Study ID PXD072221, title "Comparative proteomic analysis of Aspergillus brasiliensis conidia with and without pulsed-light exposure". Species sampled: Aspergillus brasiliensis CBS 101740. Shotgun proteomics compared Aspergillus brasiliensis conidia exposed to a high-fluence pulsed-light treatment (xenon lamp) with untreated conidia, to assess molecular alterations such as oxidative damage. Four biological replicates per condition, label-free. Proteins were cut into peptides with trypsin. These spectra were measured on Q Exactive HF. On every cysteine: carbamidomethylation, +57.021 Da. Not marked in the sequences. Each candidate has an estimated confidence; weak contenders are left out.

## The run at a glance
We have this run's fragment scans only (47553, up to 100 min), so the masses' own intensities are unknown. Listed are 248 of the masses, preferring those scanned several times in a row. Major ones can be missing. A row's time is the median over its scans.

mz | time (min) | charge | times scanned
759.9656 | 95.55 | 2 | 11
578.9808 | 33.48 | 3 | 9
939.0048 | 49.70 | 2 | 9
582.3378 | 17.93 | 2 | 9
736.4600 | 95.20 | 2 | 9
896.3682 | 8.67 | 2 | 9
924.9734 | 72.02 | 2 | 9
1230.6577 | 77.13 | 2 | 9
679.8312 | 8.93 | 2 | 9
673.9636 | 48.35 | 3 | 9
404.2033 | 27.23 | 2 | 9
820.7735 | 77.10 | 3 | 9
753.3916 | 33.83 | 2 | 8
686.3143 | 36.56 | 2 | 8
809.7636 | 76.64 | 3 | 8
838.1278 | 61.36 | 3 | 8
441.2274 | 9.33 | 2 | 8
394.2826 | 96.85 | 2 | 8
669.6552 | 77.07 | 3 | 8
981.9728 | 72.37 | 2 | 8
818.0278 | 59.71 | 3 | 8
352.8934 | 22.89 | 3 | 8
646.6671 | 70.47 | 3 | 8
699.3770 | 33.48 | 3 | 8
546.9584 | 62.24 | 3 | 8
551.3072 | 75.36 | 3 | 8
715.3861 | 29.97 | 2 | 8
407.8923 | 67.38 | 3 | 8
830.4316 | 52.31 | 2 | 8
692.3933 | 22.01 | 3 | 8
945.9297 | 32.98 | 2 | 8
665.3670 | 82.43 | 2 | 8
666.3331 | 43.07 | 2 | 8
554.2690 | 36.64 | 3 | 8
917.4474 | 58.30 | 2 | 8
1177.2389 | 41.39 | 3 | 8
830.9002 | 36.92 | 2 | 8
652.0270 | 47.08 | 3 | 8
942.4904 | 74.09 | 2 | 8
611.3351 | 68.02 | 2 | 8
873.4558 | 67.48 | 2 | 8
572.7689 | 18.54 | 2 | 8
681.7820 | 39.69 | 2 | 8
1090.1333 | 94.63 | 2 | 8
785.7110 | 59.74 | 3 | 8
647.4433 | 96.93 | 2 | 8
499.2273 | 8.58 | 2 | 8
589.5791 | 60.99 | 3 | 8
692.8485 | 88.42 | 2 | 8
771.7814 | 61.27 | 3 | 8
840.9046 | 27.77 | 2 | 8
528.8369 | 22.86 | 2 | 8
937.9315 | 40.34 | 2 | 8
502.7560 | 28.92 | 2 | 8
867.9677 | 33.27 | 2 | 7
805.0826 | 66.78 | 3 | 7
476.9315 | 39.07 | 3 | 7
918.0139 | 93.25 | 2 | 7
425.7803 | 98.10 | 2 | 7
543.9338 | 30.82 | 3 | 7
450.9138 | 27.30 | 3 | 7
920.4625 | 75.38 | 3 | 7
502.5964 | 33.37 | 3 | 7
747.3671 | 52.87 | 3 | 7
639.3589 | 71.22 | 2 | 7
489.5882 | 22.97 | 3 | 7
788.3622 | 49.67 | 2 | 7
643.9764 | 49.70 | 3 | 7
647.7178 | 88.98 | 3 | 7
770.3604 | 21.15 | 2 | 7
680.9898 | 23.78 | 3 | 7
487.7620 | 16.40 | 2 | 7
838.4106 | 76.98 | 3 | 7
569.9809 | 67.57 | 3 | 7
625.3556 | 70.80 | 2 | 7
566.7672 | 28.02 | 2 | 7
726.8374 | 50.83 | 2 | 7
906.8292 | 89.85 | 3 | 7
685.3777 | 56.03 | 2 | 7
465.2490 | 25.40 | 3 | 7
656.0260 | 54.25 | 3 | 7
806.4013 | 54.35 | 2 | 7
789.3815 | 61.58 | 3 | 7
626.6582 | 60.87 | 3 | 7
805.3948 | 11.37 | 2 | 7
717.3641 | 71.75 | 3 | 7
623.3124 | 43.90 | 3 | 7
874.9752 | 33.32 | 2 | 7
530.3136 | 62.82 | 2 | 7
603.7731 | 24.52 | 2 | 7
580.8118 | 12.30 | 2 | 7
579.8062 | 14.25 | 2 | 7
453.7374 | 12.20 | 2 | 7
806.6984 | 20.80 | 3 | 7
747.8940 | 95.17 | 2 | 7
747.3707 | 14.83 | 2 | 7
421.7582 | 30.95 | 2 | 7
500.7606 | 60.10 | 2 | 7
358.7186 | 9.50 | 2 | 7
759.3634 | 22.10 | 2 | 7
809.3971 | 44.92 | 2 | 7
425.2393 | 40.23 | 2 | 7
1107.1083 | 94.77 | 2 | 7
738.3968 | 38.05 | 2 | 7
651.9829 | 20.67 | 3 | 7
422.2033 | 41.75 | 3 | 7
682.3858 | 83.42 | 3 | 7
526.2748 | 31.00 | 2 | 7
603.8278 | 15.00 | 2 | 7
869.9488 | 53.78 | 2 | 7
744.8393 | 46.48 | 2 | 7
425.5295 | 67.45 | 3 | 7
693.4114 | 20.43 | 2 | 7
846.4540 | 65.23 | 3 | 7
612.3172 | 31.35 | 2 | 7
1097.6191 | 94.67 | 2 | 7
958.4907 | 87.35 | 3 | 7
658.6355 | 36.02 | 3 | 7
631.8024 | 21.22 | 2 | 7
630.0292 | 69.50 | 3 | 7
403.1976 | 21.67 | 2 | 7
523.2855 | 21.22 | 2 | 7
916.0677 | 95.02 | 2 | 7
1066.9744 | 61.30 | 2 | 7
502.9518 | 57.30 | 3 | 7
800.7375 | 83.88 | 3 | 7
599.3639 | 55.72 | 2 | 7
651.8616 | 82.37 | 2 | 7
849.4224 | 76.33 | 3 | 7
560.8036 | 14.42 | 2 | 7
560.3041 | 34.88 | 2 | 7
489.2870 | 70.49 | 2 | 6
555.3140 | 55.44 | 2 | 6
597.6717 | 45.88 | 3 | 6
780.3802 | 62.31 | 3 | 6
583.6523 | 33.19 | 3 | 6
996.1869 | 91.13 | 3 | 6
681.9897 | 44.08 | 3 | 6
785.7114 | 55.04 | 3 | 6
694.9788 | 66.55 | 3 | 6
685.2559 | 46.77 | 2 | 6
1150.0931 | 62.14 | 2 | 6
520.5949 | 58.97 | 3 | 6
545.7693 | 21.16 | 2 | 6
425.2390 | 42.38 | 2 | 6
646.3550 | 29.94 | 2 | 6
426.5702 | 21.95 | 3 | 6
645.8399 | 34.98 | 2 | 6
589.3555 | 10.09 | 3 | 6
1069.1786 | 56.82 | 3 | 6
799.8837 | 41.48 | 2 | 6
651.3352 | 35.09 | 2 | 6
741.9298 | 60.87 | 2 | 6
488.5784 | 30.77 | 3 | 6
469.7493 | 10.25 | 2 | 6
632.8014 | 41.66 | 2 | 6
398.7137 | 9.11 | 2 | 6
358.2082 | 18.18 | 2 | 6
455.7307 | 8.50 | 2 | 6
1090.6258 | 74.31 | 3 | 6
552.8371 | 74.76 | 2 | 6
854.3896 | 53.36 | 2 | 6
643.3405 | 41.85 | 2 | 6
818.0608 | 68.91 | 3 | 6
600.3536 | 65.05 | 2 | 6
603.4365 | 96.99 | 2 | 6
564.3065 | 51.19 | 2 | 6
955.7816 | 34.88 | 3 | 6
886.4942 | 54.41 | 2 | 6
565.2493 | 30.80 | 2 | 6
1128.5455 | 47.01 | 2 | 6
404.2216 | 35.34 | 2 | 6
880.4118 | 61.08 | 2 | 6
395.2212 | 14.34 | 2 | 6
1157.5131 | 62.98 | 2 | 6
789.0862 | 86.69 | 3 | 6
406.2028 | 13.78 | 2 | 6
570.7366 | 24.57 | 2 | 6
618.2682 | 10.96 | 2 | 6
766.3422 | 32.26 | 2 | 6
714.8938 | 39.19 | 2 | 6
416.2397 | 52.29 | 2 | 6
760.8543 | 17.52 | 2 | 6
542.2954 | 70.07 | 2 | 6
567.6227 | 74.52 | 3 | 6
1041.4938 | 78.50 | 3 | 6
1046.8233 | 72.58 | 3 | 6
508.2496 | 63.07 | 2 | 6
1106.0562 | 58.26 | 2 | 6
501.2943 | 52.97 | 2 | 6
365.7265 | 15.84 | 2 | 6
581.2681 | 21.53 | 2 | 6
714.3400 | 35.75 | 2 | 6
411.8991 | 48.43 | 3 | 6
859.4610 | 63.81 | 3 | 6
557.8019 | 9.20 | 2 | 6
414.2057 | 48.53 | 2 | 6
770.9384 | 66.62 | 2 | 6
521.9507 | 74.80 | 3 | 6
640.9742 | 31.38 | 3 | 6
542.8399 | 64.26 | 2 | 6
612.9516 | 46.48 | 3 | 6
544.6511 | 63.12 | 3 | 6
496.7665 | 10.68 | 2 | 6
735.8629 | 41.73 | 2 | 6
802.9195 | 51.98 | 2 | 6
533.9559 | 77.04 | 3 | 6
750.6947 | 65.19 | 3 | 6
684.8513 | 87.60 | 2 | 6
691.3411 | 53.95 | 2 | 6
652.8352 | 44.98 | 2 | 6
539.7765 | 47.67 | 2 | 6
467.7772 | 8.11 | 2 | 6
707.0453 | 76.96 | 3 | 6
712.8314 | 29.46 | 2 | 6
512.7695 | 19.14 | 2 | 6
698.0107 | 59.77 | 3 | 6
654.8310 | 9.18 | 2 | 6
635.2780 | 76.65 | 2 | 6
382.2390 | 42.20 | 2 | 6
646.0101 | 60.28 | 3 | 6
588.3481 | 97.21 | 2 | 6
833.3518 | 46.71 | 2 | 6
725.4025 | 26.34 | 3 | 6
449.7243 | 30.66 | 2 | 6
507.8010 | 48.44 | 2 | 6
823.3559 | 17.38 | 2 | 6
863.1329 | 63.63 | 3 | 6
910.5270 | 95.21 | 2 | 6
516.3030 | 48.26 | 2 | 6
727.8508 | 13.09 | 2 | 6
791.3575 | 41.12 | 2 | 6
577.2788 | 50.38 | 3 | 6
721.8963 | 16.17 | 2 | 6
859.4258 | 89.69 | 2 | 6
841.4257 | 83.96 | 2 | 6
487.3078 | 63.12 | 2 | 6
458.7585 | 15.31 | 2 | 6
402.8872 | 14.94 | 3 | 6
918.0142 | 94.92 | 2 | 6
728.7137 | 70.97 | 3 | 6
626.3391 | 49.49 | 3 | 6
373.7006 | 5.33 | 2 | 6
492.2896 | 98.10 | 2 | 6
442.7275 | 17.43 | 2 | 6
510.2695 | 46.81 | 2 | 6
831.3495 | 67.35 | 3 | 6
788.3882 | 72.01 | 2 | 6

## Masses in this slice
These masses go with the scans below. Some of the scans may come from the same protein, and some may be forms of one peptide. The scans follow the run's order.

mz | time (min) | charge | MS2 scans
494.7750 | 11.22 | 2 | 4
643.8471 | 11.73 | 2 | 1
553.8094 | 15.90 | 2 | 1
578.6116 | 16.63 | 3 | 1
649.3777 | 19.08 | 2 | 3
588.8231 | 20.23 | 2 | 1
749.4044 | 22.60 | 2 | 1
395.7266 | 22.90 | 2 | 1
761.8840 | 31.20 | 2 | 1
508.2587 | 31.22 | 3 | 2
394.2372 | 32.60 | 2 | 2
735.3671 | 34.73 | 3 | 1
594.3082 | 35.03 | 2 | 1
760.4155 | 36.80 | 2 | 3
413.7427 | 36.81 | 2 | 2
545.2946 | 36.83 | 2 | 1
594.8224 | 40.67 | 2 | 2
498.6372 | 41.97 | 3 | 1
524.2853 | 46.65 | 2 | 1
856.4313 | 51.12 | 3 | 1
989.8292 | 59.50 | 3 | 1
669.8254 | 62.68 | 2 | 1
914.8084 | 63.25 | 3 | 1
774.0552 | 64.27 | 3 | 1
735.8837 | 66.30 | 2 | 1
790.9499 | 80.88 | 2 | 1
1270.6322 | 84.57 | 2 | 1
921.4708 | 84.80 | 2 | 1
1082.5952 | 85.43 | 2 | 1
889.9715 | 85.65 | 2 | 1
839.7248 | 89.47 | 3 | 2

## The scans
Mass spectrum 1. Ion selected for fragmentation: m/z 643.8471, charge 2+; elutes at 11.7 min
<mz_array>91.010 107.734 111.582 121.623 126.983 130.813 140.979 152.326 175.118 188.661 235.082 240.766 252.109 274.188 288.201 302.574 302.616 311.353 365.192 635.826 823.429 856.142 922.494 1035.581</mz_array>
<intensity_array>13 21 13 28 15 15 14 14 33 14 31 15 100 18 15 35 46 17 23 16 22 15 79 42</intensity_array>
Top candidate: NHLLVYGDTVR
Confidence in the match: 0.75
Not ruled out: none close
Fragment matches: 252.109 -> b2 | 922.494 -> y8 | 1035.581 -> y9 | 175.118 -> y1 | 235.082 -> b2-NH3 | 365.192 -> b3 | 274.188 -> y2

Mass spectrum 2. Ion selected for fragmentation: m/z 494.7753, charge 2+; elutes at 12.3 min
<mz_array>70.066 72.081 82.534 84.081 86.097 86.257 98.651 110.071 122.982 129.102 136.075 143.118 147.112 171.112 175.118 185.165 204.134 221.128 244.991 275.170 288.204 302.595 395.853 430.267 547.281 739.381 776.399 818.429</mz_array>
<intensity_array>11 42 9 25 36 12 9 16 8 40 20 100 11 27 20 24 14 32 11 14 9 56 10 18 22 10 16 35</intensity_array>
Top candidate: AVGTLGNTAGK
Confidence in the match: 0.99
Not ruled out: none close
Protein: Uncharacterized protein (ASPBRDRAFT_66875, A0A1L9UDS5)
Fragment matches: 143.118 -> a2 | 72.081 -> V immonium | 129.102 -> y1-H2O | 86.097 -> L/I immonium | 818.429 -> y9 | 171.112 -> b2 | 84.081 -> K-NH3 immonium | 547.281 -> y6 | 275.170 -> y3 | 204.134 -> y2 | 147.112 -> y1

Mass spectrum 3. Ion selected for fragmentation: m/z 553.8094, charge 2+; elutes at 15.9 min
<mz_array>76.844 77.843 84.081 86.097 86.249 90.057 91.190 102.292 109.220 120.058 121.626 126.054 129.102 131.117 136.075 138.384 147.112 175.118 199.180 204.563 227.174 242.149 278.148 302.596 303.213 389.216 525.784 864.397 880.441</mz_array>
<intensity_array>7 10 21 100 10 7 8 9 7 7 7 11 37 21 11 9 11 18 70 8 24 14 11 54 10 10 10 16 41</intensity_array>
Top candidate: no confident match

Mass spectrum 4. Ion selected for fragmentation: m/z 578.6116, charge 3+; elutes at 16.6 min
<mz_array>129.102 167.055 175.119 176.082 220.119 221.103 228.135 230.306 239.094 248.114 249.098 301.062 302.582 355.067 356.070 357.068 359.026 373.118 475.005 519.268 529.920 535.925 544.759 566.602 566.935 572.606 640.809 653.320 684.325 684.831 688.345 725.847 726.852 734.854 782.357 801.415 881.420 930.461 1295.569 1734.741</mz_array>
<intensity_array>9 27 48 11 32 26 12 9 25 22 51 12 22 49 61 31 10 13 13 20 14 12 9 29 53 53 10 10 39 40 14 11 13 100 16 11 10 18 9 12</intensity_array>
Top candidate: QHTSQDRVESLYDR
Confidence in the match: 0.99
Not ruled out: none close
Protein: Mannitol-1-phosphate 5-dehydrogenase (ASPBRDRAFT_117349, A0A1L9UX80)
Fragment matches: 734.854 -> y12++ | 572.606 -> parent-H2O+++ | 249.098 -> b2-NH3 | 175.119 -> y1 | 684.831 -> y11++ M+1 | 684.325 -> y11++ | 248.114 -> b2-H2O | 519.268 -> y8++ | 782.357 -> y6 | 725.847 -> y12-H2O++ | 881.420 -> y7 | 640.809 -> y10++ | 653.320 -> y5

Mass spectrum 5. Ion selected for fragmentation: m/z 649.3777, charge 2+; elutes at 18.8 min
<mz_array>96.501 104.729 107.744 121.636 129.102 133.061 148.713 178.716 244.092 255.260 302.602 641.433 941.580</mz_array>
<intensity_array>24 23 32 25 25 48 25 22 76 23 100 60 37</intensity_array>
Top candidate: DQLTAQPVAVKK
Confidence in the match: 0.90
Not ruled out: none close
Protein: Mitogen-activated protein kinase (ASPBRDRAFT_122582, A0A1L9UPF0)
Fragment matches: 244.092 -> b2 | 641.433 -> y6 | 941.580 -> y9 | 129.102 -> y1-H2O

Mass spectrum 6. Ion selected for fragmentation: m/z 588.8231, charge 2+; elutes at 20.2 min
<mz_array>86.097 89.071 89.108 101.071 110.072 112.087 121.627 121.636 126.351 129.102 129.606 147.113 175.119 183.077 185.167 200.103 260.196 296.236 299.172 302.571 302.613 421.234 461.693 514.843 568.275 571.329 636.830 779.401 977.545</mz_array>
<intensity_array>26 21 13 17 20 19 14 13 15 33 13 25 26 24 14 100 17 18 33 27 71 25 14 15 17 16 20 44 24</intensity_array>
Top candidate: AQVVGQGGAYVK
Confidence in the match: 0.90
Not ruled out: none close
Protein: K Homology domain-containing protein (ASPBRDRAFT_127215, A0A1L9UI89)
Fragment matches: 200.103 -> b2 | 779.401 -> y8 | 129.102 -> y1-H2O | 299.172 -> b3 | 147.113 -> y1 | 183.077 -> b2-NH3 | 977.545 -> y10 | 101.071 -> Q immonium

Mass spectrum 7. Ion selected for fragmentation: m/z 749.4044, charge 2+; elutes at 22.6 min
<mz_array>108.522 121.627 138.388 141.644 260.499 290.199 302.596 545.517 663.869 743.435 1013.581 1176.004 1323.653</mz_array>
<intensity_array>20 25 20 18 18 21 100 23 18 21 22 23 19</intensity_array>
Top candidate: ATPSQAAQNQQIIK
Confidence in the match: 0.60
Not ruled out: none close
Protein: Arf-GAP domain-containing protein (ASPBRDRAFT_36900, A0A1L9V127), if the peptide is right
Fragment matches: 1013.581 -> y9 | 743.435 -> y6

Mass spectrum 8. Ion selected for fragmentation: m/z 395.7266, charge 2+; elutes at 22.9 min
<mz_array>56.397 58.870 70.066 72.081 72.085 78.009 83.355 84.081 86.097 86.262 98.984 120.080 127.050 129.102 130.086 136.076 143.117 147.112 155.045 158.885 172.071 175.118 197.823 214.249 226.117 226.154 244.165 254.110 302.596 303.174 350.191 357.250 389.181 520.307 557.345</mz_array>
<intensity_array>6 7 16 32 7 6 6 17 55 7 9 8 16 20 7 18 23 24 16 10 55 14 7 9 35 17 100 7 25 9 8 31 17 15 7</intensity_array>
Top candidate: GNVYLPK
Confidence in the match: 0.99
Not ruled out: none close
Protein: Xaa-Pro dipeptidyl-peptidase C-terminal domain-containing protein (ASPBRDRAFT_39116, A0A1L9UYB3)
Fragment matches: 244.165 -> y2 | 86.097 -> L/I immonium | 172.071 -> b2 | 72.081 -> V immonium | 357.250 -> y3 | 147.112 -> y1 | 129.102 -> y1-H2O | 136.076 -> Y immonium | 226.154 -> y2-H2O | 84.081 -> K-NH3 immonium | 155.045 -> b2-NH3 | 70.066 -> P immonium | 520.307 -> y4 | 130.086 -> y1-NH3 | 254.110 -> b3-NH3

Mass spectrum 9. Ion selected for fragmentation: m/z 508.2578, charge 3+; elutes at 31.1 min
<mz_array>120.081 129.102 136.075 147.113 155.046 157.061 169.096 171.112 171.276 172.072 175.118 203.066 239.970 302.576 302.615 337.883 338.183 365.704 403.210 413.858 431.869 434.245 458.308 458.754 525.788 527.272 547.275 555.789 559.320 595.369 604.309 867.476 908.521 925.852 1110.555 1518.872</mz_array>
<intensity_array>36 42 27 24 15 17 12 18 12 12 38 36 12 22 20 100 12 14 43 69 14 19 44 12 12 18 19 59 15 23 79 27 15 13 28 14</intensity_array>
Top candidate: SDLPGGESNAHGLLR
Confidence in the match: 0.99
Not ruled out: none close
Protein: ER membrane protein complex subunit 1 (ASPBRDRAFT_150537, A0A1L9ULJ4)
Fragment matches: 604.309 -> y12++ | 555.789 -> y11++ | 458.308 -> y4 | 403.210 -> y12+++ | 175.118 -> y1 | 203.066 -> b2 | 1110.555 -> y11 | 867.476 -> y8 | 595.369 -> y5 | 547.275 -> y11-NH3++ | 434.245 -> y8++ | 527.272 -> y10++

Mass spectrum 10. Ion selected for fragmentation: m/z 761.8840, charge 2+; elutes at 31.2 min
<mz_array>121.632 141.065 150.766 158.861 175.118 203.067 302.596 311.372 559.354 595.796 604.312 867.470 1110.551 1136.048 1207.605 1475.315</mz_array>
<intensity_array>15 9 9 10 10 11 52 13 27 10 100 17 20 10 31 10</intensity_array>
The same neutral mass as scan 9, in a different charge state and at about the same time. Shared peaks include that scan's b2, y1, y8, y11 and y12++.
Top candidate: SDLPGGESNAHGLLR
Confidence in the match: 0.90
Not ruled out: none close
Protein: ER membrane protein complex subunit 1 (ASPBRDRAFT_150537, A0A1L9ULJ4)
Fragment matches: 604.312 -> y12++ | 1207.605 -> y12 | 1110.551 -> y11 | 867.470 -> y8 | 203.067 -> b2 | 175.118 -> y1 | 595.796 -> y12-NH3++

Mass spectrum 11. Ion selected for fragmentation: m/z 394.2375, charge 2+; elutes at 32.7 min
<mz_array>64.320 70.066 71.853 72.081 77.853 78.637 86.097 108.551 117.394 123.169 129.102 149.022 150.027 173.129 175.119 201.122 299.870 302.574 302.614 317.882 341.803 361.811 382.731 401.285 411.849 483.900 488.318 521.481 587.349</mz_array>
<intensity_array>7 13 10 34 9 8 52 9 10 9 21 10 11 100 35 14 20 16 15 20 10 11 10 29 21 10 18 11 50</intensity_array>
Top candidate: unassigned

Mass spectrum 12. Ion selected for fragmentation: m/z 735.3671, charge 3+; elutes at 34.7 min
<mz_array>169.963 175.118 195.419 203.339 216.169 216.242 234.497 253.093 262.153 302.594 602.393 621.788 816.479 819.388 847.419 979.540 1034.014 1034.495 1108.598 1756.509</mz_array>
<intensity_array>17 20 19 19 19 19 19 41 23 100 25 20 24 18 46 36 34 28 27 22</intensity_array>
Top candidate: HDISEEEQKEYVDKIVSR
Confidence in the match: 0.90
Not ruled out: none close
Protein: Mannitol-1-phosphate 5-dehydrogenase (ASPBRDRAFT_117349, A0A1L9UX80)
Fragment matches: 253.093 -> b2 | 979.540 -> y8 | 1034.014 -> y17++ | 1108.598 -> y9 | 602.393 -> y5 | 816.479 -> y7 | 262.153 -> y2 | 175.118 -> y1

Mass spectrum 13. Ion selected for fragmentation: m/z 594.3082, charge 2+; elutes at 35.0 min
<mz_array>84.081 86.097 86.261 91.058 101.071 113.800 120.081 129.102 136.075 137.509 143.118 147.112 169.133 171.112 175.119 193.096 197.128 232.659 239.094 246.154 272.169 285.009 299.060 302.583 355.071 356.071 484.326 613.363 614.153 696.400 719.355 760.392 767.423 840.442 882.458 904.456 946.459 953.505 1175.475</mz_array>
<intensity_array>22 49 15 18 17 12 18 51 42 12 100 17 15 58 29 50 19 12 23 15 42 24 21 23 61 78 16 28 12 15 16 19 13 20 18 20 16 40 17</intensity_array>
Top candidate: AVADAM[+15.9949]EVIPR
Confidence in the match: 0.99
Not ruled out: none close
Protein: T-complex protein 1 subunit gamma (ASPBRDRAFT_192115, A0A1L9UWE8)
Fragment matches: 143.118 -> a2 | 171.112 -> b2 | 86.097 -> L/I immonium | 272.169 -> y2 | 953.505 -> y9-CH4SO | 175.119 -> y1 | 613.363 -> y5 | 760.392 -> y6 | 882.458 -> y8-CH4SO | 484.326 -> y4 | 946.459 -> y8 | 696.400 -> y6-CH4SO

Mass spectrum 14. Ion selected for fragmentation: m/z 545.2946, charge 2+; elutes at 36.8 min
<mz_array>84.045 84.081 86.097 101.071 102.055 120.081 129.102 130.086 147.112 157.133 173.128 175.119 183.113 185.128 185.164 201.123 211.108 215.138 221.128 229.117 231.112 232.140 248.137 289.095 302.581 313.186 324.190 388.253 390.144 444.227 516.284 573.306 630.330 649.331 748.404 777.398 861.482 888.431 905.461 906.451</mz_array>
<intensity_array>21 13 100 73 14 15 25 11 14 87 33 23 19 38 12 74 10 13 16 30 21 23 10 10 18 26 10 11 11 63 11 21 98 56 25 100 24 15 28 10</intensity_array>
Top candidate: AIQFGGGNIGR
Confidence in the match: 0.99
Not ruled out: none close
Protein: Mannitol-1-phosphate 5-dehydrogenase (ASPBRDRAFT_117349, A0A1L9UX80)
Fragment matches: 86.097 -> L/I immonium | 777.398 -> y8 | 630.330 -> y7 | 157.133 -> a2 | 101.071 -> Q immonium | 185.128 -> b2 | 905.461 -> y9 | 313.186 -> b3 | 175.119 -> y1 | 232.140 -> y2 | 84.045 -> Q-NH3 immonium | 573.306 -> y6 | 888.431 -> y9-NH3 | 120.081 -> F immonium | 516.284 -> y5

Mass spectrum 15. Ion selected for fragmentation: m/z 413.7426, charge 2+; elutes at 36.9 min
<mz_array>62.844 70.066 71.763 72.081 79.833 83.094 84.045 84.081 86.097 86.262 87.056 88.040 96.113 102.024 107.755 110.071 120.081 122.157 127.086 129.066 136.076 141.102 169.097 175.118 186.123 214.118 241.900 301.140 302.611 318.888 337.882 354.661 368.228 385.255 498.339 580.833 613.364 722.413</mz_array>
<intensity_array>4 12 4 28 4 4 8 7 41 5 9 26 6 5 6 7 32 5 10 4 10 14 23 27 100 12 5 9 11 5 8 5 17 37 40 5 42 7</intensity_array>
Top candidate: NVDIPLR
Confidence in the match: 0.95
Not ruled out: none close
Protein: Xaa-Pro dipeptidyl-peptidase C-terminal domain-containing protein (ASPBRDRAFT_39116, A0A1L9UYB3)
Fragment matches: 186.123 -> a2 | 613.364 -> y5 | 86.097 -> L/I immonium | 498.339 -> y4 | 385.255 -> y3 | 72.081 -> V immonium | 175.118 -> y1 | 88.040 -> D immonium | 368.228 -> y3-NH3 | 70.066 -> P immonium | 214.118 -> b2 | 87.056 -> a1

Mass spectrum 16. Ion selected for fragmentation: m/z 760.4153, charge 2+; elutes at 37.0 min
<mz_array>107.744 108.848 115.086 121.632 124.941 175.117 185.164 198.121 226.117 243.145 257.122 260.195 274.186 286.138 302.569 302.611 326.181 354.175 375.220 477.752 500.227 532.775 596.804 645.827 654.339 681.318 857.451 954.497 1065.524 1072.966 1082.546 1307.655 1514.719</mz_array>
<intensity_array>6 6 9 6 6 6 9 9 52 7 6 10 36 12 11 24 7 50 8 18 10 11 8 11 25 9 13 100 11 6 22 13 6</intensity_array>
Top candidate: IVPQQPPNSGLDVR
Confidence in the match: 0.90
Not ruled out: none close
Protein: Mannitol-1-phosphate 5-dehydrogenase (ASPBRDRAFT_117349, A0A1L9UX80)
Fragment matches: 954.497 -> y9 | 226.117 -> PQ internal | 354.175 -> PQQ internal | 274.186 -> y2 | 654.339 -> y12++ | 1082.546 -> y10 | 477.752 -> y9++ | 1307.655 -> y12 | 857.451 -> y8 | 286.138 -> GLD internal | 532.775 -> y10-H2O++ | 1065.524 -> y10-NH3 | 645.827 -> y12-NH3++ | 198.121 -> PQ-CO internal | 185.164 -> a2 | 596.804 -> y11-H2O++ | 175.117 -> y1 | 257.122 -> QQ internal

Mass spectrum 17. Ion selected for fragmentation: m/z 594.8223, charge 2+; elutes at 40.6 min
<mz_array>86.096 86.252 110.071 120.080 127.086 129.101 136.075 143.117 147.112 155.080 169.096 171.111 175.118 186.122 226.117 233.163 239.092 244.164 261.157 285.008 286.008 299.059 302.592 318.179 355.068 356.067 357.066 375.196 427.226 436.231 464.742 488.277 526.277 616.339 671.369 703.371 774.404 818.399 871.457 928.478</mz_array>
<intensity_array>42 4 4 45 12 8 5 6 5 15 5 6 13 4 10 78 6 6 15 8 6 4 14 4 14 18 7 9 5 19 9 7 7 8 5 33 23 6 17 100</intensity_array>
Top candidate: FIGPASQLAER
Confidence in the match: 0.99
Not ruled out: none close
Protein: Mannitol-1-phosphate 5-dehydrogenase (ASPBRDRAFT_117349, A0A1L9UX80)
Fragment matches: 928.478 -> y9 | 233.163 -> a2 | 120.080 -> F immonium | 86.096 -> L/I immonium | 703.371 -> y6 | 774.404 -> y7 | 436.231 -> y8++ | 871.457 -> y8 | 155.080 -> GP internal | 261.157 -> b2 | 175.118 -> y1 | 127.086 -> GP-CO internal | 226.117 -> GPA internal | 375.196 -> y3 | 464.742 -> y9++ | 616.339 -> y5 | 488.277 -> y4 | 143.117 -> IG-CO internal | 171.111 -> IG internal | 427.226 -> y8-H2O++ | 169.096 -> PA internal | 318.179 -> b3

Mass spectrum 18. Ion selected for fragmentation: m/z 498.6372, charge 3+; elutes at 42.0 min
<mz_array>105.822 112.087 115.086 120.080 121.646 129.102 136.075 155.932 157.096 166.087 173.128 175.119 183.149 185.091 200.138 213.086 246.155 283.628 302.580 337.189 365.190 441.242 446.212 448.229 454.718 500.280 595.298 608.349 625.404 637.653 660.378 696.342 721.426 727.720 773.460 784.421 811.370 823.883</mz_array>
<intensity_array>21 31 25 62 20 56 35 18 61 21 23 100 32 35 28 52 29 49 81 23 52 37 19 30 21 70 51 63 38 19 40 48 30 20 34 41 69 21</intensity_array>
Top candidate: NIHPVVIISAFKR
Confidence in the match: 0.90
Not ruled out: none close
Protein: T-complex protein 1 subunit gamma (ASPBRDRAFT_192115, A0A1L9UWE8)
Fragment matches: 175.119 -> y1 | 608.349 -> y5 | 120.080 -> F immonium | 365.190 -> b3 | 660.378 -> b6 | 773.460 -> b7 | 112.087 -> R-NH3 immonium | 721.426 -> y6 | 200.138 -> a2

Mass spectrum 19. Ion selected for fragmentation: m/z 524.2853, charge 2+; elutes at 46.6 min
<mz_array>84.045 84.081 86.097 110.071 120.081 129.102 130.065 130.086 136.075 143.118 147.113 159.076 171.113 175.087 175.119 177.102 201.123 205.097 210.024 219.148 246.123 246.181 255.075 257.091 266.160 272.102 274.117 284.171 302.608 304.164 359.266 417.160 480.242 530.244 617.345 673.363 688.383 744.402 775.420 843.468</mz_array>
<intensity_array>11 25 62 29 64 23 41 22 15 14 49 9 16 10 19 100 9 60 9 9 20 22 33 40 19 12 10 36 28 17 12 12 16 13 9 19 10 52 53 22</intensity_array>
Top candidate: GFVAEFLHK
Confidence in the match: 0.99
Not ruled out: none close
Protein: Mannitol-1-phosphate 5-dehydrogenase (ASPBRDRAFT_117349, A0A1L9UX80)
Fragment matches: 177.102 -> a2 | 120.081 -> F immonium | 86.097 -> L/I immonium | 205.097 -> b2 | 744.402 -> y6 | 147.113 -> y1 | 284.171 -> y2 | 110.071 -> H immonium | 84.081 -> K-NH3 immonium | 129.102 -> y1-H2O | 130.086 -> y1-NH3 | 843.468 -> y7 | 673.363 -> y5 | 266.160 -> y2-H2O | 304.164 -> b3 | 171.113 -> VA internal | 143.118 -> VA-CO internal | 84.045 -> E-H2O immonium

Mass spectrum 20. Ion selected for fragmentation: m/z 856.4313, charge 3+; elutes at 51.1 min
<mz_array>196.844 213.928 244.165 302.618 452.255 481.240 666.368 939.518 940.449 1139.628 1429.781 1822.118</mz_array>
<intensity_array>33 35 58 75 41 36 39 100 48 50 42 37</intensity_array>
Top candidate: QVHAFDIENTSGESISSITVHAPK
Confidence in the match: 0.60
Not ruled out: none close
Protein: ER membrane protein complex subunit 1 (ASPBRDRAFT_150537, A0A1L9ULJ4), if the peptide is right
Fragment matches: 939.518 -> y9 | 244.165 -> y2 | 1139.628 -> y11 | 940.449 -> b8 | 452.255 -> y4

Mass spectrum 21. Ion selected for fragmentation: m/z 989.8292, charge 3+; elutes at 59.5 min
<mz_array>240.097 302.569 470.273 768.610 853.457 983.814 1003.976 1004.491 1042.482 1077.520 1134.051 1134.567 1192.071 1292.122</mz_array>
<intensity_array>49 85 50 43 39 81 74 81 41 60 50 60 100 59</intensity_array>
Top candidate: QQQSIDLFADDDIAPPARPSTTEPTPR with an M+1 precursor
Confidence in the match: 0.60
Not ruled out: none close
Protein: Arf-GAP domain-containing protein (ASPBRDRAFT_36900, A0A1L9V127), if the peptide is right
Fragment matches: 983.814 -> parent-NH3+++ | 1003.976 -> y19++ | 1077.520 -> y20++ | 1134.051 -> b21++ | 470.273 -> y4 | 240.097 -> b2-NH3 | 853.457 -> y16++

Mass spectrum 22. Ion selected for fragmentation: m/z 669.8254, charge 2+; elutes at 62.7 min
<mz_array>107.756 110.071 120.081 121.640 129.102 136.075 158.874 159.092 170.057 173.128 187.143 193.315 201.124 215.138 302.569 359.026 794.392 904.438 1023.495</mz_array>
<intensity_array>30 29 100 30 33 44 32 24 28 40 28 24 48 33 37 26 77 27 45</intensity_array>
Top candidate: DSITQGFTWGAR
Confidence in the match: 0.60
Not ruled out: none close
Protein: 116 kDa U5 small nuclear ribonucleoprotein component (ASPBRDRAFT_54833, A0A1L9UIM7), if the peptide is right
Fragment matches: 120.081 -> F immonium | 794.392 -> y7 | 1023.495 -> y9 | 904.438 -> y8-H2O | 159.092 -> W immonium

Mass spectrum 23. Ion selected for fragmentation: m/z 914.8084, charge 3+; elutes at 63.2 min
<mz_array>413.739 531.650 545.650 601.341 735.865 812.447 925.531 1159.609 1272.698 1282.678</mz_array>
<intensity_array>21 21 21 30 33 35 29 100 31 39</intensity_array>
Top candidate: TESKPVAVIACENAIGATDTLHGFIK
Confidence in the match: 0.60
Not ruled out: none close
Protein: Mannitol-1-phosphate 5-dehydrogenase (ASPBRDRAFT_117349, A0A1L9UX80), if the peptide is right
Fragment matches: 1159.609 -> y11 | 812.447 -> b8 | 735.865 -> b14++ | 1272.698 -> y12 | 601.341 -> y5 | 925.531 -> b9

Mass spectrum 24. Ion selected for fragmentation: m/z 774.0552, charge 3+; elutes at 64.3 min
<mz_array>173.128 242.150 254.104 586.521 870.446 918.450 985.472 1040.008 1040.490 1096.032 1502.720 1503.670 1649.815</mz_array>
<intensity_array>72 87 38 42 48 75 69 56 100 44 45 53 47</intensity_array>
Top candidate: LQGWSVFSTSNKDANVYFTR
Confidence in the match: 0.90
Not ruled out: none close
Protein: ER membrane protein complex subunit 1 (ASPBRDRAFT_150537, A0A1L9ULJ4)
Fragment matches: 242.150 -> b2 | 918.450 -> y16++ | 985.472 -> y8 | 1040.008 -> y18++ | 870.446 -> y7 | 1502.720 -> y13

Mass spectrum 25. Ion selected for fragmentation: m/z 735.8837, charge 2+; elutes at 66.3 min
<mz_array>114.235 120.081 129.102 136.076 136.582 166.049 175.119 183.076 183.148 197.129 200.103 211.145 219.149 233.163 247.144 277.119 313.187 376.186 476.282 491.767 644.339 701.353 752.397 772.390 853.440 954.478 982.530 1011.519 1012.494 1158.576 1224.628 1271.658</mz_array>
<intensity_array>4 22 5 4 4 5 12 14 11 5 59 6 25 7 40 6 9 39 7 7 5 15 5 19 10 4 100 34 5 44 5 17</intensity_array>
Top candidate: AQIFGTTFEITSR
Confidence in the match: 0.99
Not ruled out: none close
Protein: Mitogen-activated protein kinase (ASPBRDRAFT_122582, A0A1L9UPF0)
Fragment matches: 200.103 -> b2 | 1158.576 -> y10 | 120.081 -> F immonium | 1271.658 -> y11 | 183.076 -> b2-NH3 | 175.119 -> y1 | 853.440 -> y7 | 313.187 -> b3 | 476.282 -> y4 | 277.119 -> FE internal | 752.397 -> y6 | 954.478 -> y8

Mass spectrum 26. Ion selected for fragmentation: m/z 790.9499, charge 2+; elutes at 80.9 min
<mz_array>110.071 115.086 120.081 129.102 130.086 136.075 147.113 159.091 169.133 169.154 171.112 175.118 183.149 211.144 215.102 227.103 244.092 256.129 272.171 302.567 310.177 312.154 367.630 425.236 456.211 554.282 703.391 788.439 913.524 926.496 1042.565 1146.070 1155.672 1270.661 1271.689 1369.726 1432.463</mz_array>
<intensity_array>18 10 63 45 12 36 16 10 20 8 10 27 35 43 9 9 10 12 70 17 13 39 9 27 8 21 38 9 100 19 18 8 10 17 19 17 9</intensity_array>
Top candidate: IPVDLEPIPGFNLR with an M+1 precursor
Confidence in the match: 0.99
Not ruled out: none close
Protein: K Homology domain-containing protein (ASPBRDRAFT_127215, A0A1L9UI89)
Fragment matches: 913.524 -> y8 | 120.081 -> F immonium | 211.144 -> b2 | 312.154 -> PVD internal | 703.391 -> y6 | 183.149 -> a2 | 175.118 -> y1 | 425.236 -> b4 | 554.282 -> PVDLE internal | 1042.565 -> y9 | 1369.726 -> y12 | 1270.661 -> y11 | 1155.672 -> y10 | 227.103 -> EP internal | 215.102 -> VD internal

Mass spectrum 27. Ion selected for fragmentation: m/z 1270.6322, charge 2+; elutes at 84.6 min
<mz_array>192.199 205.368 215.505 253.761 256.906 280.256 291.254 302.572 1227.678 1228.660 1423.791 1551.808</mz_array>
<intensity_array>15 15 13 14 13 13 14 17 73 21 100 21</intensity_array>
Top candidate: DNWADWSLQPVPSGGGAATLELVR with an M+1 precursor
Confidence in the match: 0.55
Not ruled out: none close
Protein: Beta-xylosidase C-terminal Concanavalin A-like domain-containing protein (ASPBRDRAFT_51220, A0A1L9UUQ8), if the peptide is right
Fragment matches: 1423.791 -> y15 | 1227.678 -> y13

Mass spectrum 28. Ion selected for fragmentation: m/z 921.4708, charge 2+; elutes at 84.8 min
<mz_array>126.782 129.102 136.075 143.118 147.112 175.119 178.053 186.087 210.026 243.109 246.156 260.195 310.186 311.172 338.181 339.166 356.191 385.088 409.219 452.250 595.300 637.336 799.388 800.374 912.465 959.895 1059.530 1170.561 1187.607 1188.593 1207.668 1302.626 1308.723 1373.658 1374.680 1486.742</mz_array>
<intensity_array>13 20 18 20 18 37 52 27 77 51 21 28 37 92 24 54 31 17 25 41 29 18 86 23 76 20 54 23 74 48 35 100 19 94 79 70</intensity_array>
Top candidate: QGGILADQFIGFWYAR
Confidence in the match: 0.99
Not ruled out: none close
Protein: Xaa-Pro dipeptidyl-peptidase C-terminal domain-containing protein (ASPBRDRAFT_39116, A0A1L9UYB3)
Fragment matches: 1302.626 -> y10 | 1373.658 -> y11 | 799.388 -> y6 | 912.465 -> y7 | 1187.607 -> y9 | 1486.742 -> y12 | 339.166 -> b4-NH3 | 1059.530 -> y8 | 243.109 -> b3 | 452.250 -> b5-NH3 | 175.119 -> y1 | 356.191 -> b4 | 595.300 -> y4 | 186.087 -> b2 | 409.219 -> y3 | 338.181 -> b4-H2O | 1170.561 -> y9-NH3 | 246.156 -> y2 | 136.075 -> Y immonium | 637.336 -> b7-H2O

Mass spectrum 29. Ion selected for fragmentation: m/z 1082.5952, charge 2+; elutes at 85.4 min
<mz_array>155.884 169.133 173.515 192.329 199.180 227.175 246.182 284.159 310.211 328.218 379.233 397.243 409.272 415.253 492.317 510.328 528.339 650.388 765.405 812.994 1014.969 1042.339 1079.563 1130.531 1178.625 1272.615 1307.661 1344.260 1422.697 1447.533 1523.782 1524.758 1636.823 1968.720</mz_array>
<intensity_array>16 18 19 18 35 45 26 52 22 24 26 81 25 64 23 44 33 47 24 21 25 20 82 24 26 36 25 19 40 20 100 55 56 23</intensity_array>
Top candidate: ILTSILTDEVSNLDSFGIVK
Confidence in the match: 0.99
Not ruled out: none close
Protein: ER membrane protein complex subunit 1 (ASPBRDRAFT_150537, A0A1L9ULJ4)
Fragment matches: 1523.782 -> y14 | 1079.563 -> y10 | 397.243 -> b4-H2O | 415.253 -> b4 | 1636.823 -> y15 | 650.388 -> y6 | 227.175 -> b2 | 510.328 -> b5-H2O | 1422.697 -> y13 | 199.180 -> a2 | 528.339 -> b5 | 1178.625 -> y11 | 246.182 -> y2 | 1307.661 -> y12 | 328.218 -> b3 | 765.405 -> y7 | 310.211 -> b3-H2O

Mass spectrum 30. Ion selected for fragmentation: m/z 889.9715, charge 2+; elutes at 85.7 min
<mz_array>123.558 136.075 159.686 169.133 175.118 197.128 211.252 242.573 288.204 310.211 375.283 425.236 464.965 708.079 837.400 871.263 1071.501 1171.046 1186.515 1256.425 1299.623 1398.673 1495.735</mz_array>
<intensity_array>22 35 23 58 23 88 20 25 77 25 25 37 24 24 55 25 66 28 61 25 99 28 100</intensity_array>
Top candidate: GLIPVIDSFGFETDLR
Confidence in the match: 0.99
Not ruled out: none close
Protein: 116 kDa U5 small nuclear ribonucleoprotein component (ASPBRDRAFT_54833, A0A1L9UIM7)
Fragment matches: 1495.735 -> y13 | 1299.623 -> y11 | 197.128 -> PV internal | 288.204 -> y2 | 1071.501 -> y9 | 1186.515 -> y10 | 169.133 -> PV-CO internal | 837.400 -> y7 | 425.236 -> PVID internal | 1398.673 -> y12 | 310.211 -> IPV internal | 175.118 -> y1

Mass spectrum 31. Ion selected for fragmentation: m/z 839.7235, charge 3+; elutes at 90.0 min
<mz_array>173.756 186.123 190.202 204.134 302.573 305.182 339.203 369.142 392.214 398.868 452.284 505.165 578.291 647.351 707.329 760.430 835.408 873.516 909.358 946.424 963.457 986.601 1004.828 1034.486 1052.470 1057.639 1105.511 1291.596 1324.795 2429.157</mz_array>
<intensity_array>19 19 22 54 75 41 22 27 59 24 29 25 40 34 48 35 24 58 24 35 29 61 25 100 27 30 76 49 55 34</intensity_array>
Top candidate: GTSETFFDVIEWAAQQEWSTGK
Confidence in the match: 0.90
Not ruled out: none close
Protein: Xaa-Pro dipeptidyl-peptidase C-terminal domain-containing protein (ASPBRDRAFT_39116, A0A1L9UYB3)
Fragment matches: 1034.486 -> y9 | 1105.511 -> y10 | 392.214 -> y4 | 204.134 -> y2 | 1291.596 -> y11 | 707.329 -> y6 | 305.182 -> y3 | 578.291 -> y5 | 946.424 -> y8-NH3 | 963.457 -> y8 | 835.408 -> y7 | 186.123 -> y2-H2O

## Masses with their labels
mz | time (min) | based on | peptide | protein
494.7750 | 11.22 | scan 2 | AVGTLGNTAGK | Uncharacterized protein (A0A1L9UDS5)
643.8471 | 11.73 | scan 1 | NHLLVYGDTVR (uncertain) | -
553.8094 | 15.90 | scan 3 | unknown | -
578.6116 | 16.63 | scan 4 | QHTSQDRVESLYDR | Mannitol-1-phosphate 5-dehydrogenase (A0A1L9UX80)
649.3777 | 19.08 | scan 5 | DQLTAQPVAVKK | Mitogen-activated protein kinase (A0A1L9UPF0)
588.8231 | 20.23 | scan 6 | AQVVGQGGAYVK | K Homology domain-containing protein (A0A1L9UI89)
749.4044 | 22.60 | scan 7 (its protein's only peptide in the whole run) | ATPSQAAQNQQIIK (uncertain) | Arf-GAP domain-containing protein (A0A1L9V127), if the peptide is right (rests on one peptide)
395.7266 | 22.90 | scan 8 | GNVYLPK | Xaa-Pro dipeptidyl-peptidase C-terminal domain-containing protein (A0A1L9UYB3)
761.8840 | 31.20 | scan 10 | SDLPGGESNAHGLLR | ER membrane protein complex subunit 1 (A0A1L9ULJ4)
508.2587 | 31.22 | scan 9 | SDLPGGESNAHGLLR | ER membrane protein complex subunit 1 (A0A1L9ULJ4)
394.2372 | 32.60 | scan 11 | unknown | -
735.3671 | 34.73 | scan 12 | HDISEEEQKEYVDKIVSR | Mannitol-1-phosphate 5-dehydrogenase (A0A1L9UX80)
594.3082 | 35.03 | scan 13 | AVADAM[+15.9949]EVIPR | T-complex protein 1 subunit gamma (A0A1L9UWE8)
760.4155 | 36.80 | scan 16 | IVPQQPPNSGLDVR | Mannitol-1-phosphate 5-dehydrogenase (A0A1L9UX80)
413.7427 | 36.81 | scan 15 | NVDIPLR | Xaa-Pro dipeptidyl-peptidase C-terminal domain-containing protein (A0A1L9UYB3)
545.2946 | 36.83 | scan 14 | AIQFGGGNIGR | Mannitol-1-phosphate 5-dehydrogenase (A0A1L9UX80)
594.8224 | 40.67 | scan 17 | FIGPASQLAER | Mannitol-1-phosphate 5-dehydrogenase (A0A1L9UX80)
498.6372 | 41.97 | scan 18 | NIHPVVIISAFKR | T-complex protein 1 subunit gamma (A0A1L9UWE8)
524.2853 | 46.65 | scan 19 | GFVAEFLHK | Mannitol-1-phosphate 5-dehydrogenase (A0A1L9UX80)
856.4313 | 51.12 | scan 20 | QVHAFDIENTSGESISSITVHAPK (uncertain) | ER membrane protein complex subunit 1 (A0A1L9ULJ4), if the peptide is right
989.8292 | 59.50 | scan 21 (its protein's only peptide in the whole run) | QQQSIDLFADDDIAPPARPSTTEPTPR with an M+1 precursor (uncertain) | Arf-GAP domain-containing protein (A0A1L9V127), if the peptide is right (rests on one peptide)
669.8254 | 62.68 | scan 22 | DSITQGFTWGAR (uncertain) | 116 kDa U5 small nuclear ribonucleoprotein component (A0A1L9UIM7), if the peptide is right
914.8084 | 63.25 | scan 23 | TESKPVAVIACENAIGATDTLHGFIK (uncertain) | Mannitol-1-phosphate 5-dehydrogenase (A0A1L9UX80), if the peptide is right
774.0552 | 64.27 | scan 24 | LQGWSVFSTSNKDANVYFTR | ER membrane protein complex subunit 1 (A0A1L9ULJ4)
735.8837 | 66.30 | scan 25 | AQIFGTTFEITSR | Mitogen-activated protein kinase (A0A1L9UPF0)
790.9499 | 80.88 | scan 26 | IPVDLEPIPGFNLR with an M+1 precursor | K Homology domain-containing protein (A0A1L9UI89)
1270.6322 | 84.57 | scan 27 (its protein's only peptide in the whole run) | DNWADWSLQPVPSGGGAATLELVR with an M+1 precursor (uncertain) | Beta-xylosidase C-terminal Concanavalin A-like domain-containing protein (A0A1L9UUQ8), if the peptide is right (rests on one peptide)
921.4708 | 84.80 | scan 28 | QGGILADQFIGFWYAR | Xaa-Pro dipeptidyl-peptidase C-terminal domain-containing protein (A0A1L9UYB3)
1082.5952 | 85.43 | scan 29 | ILTSILTDEVSNLDSFGIVK | ER membrane protein complex subunit 1 (A0A1L9ULJ4)
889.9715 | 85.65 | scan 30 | GLIPVIDSFGFETDLR | 116 kDa U5 small nuclear ribonucleoprotein component (A0A1L9UIM7)
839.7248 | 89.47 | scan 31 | GTSETFFDVIEWAAQQEWSTGK | Xaa-Pro dipeptidyl-peptidase C-terminal domain-containing protein (A0A1L9UYB3)

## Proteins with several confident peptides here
- Scans 4, 12, 14, 16, 17 and 19: 6 peptides of Mannitol-1-phosphate 5-dehydrogenase (ASPBRDRAFT_117349, A0A1L9UX80). These scans cover residues 5-24, 138-151, 162-175, 264-281 and 308-318 of its 388 residues. Scan 23 may belong here too.
- Scans 5 and 25: 2 peptides of Mitogen-activated protein kinase (ASPBRDRAFT_122582, A0A1L9UPF0). These scans cover residues 7-19 and 39-50 of its 365 residues.
- Scans 6 and 26: 2 peptides of K Homology domain-containing protein (ASPBRDRAFT_127215, A0A1L9UI89). These scans cover residues 234-259 of its 562 residues.
- Scans 8, 15, 28 and 31: 4 peptides of Xaa-Pro dipeptidyl-peptidase C-terminal domain-containing protein (ASPBRDRAFT_39116, A0A1L9UYB3). These scans cover residues 21-27, 36-42, 125-146 and 189-204 of its 582 residues.
- Scans 9, 10, 24 and 29: 3 peptides of ER membrane protein complex subunit 1 (ASPBRDRAFT_150537, A0A1L9ULJ4). These scans cover residues 85-99, 339-358 and 489-508 of its 947 residues. Scan 20 may belong here too.
- Scans 13 and 18: 2 peptides of T-complex protein 1 subunit gamma (ASPBRDRAFT_192115, A0A1L9UWE8). These scans cover residues 115-127 and 439-449 of its 539 residues.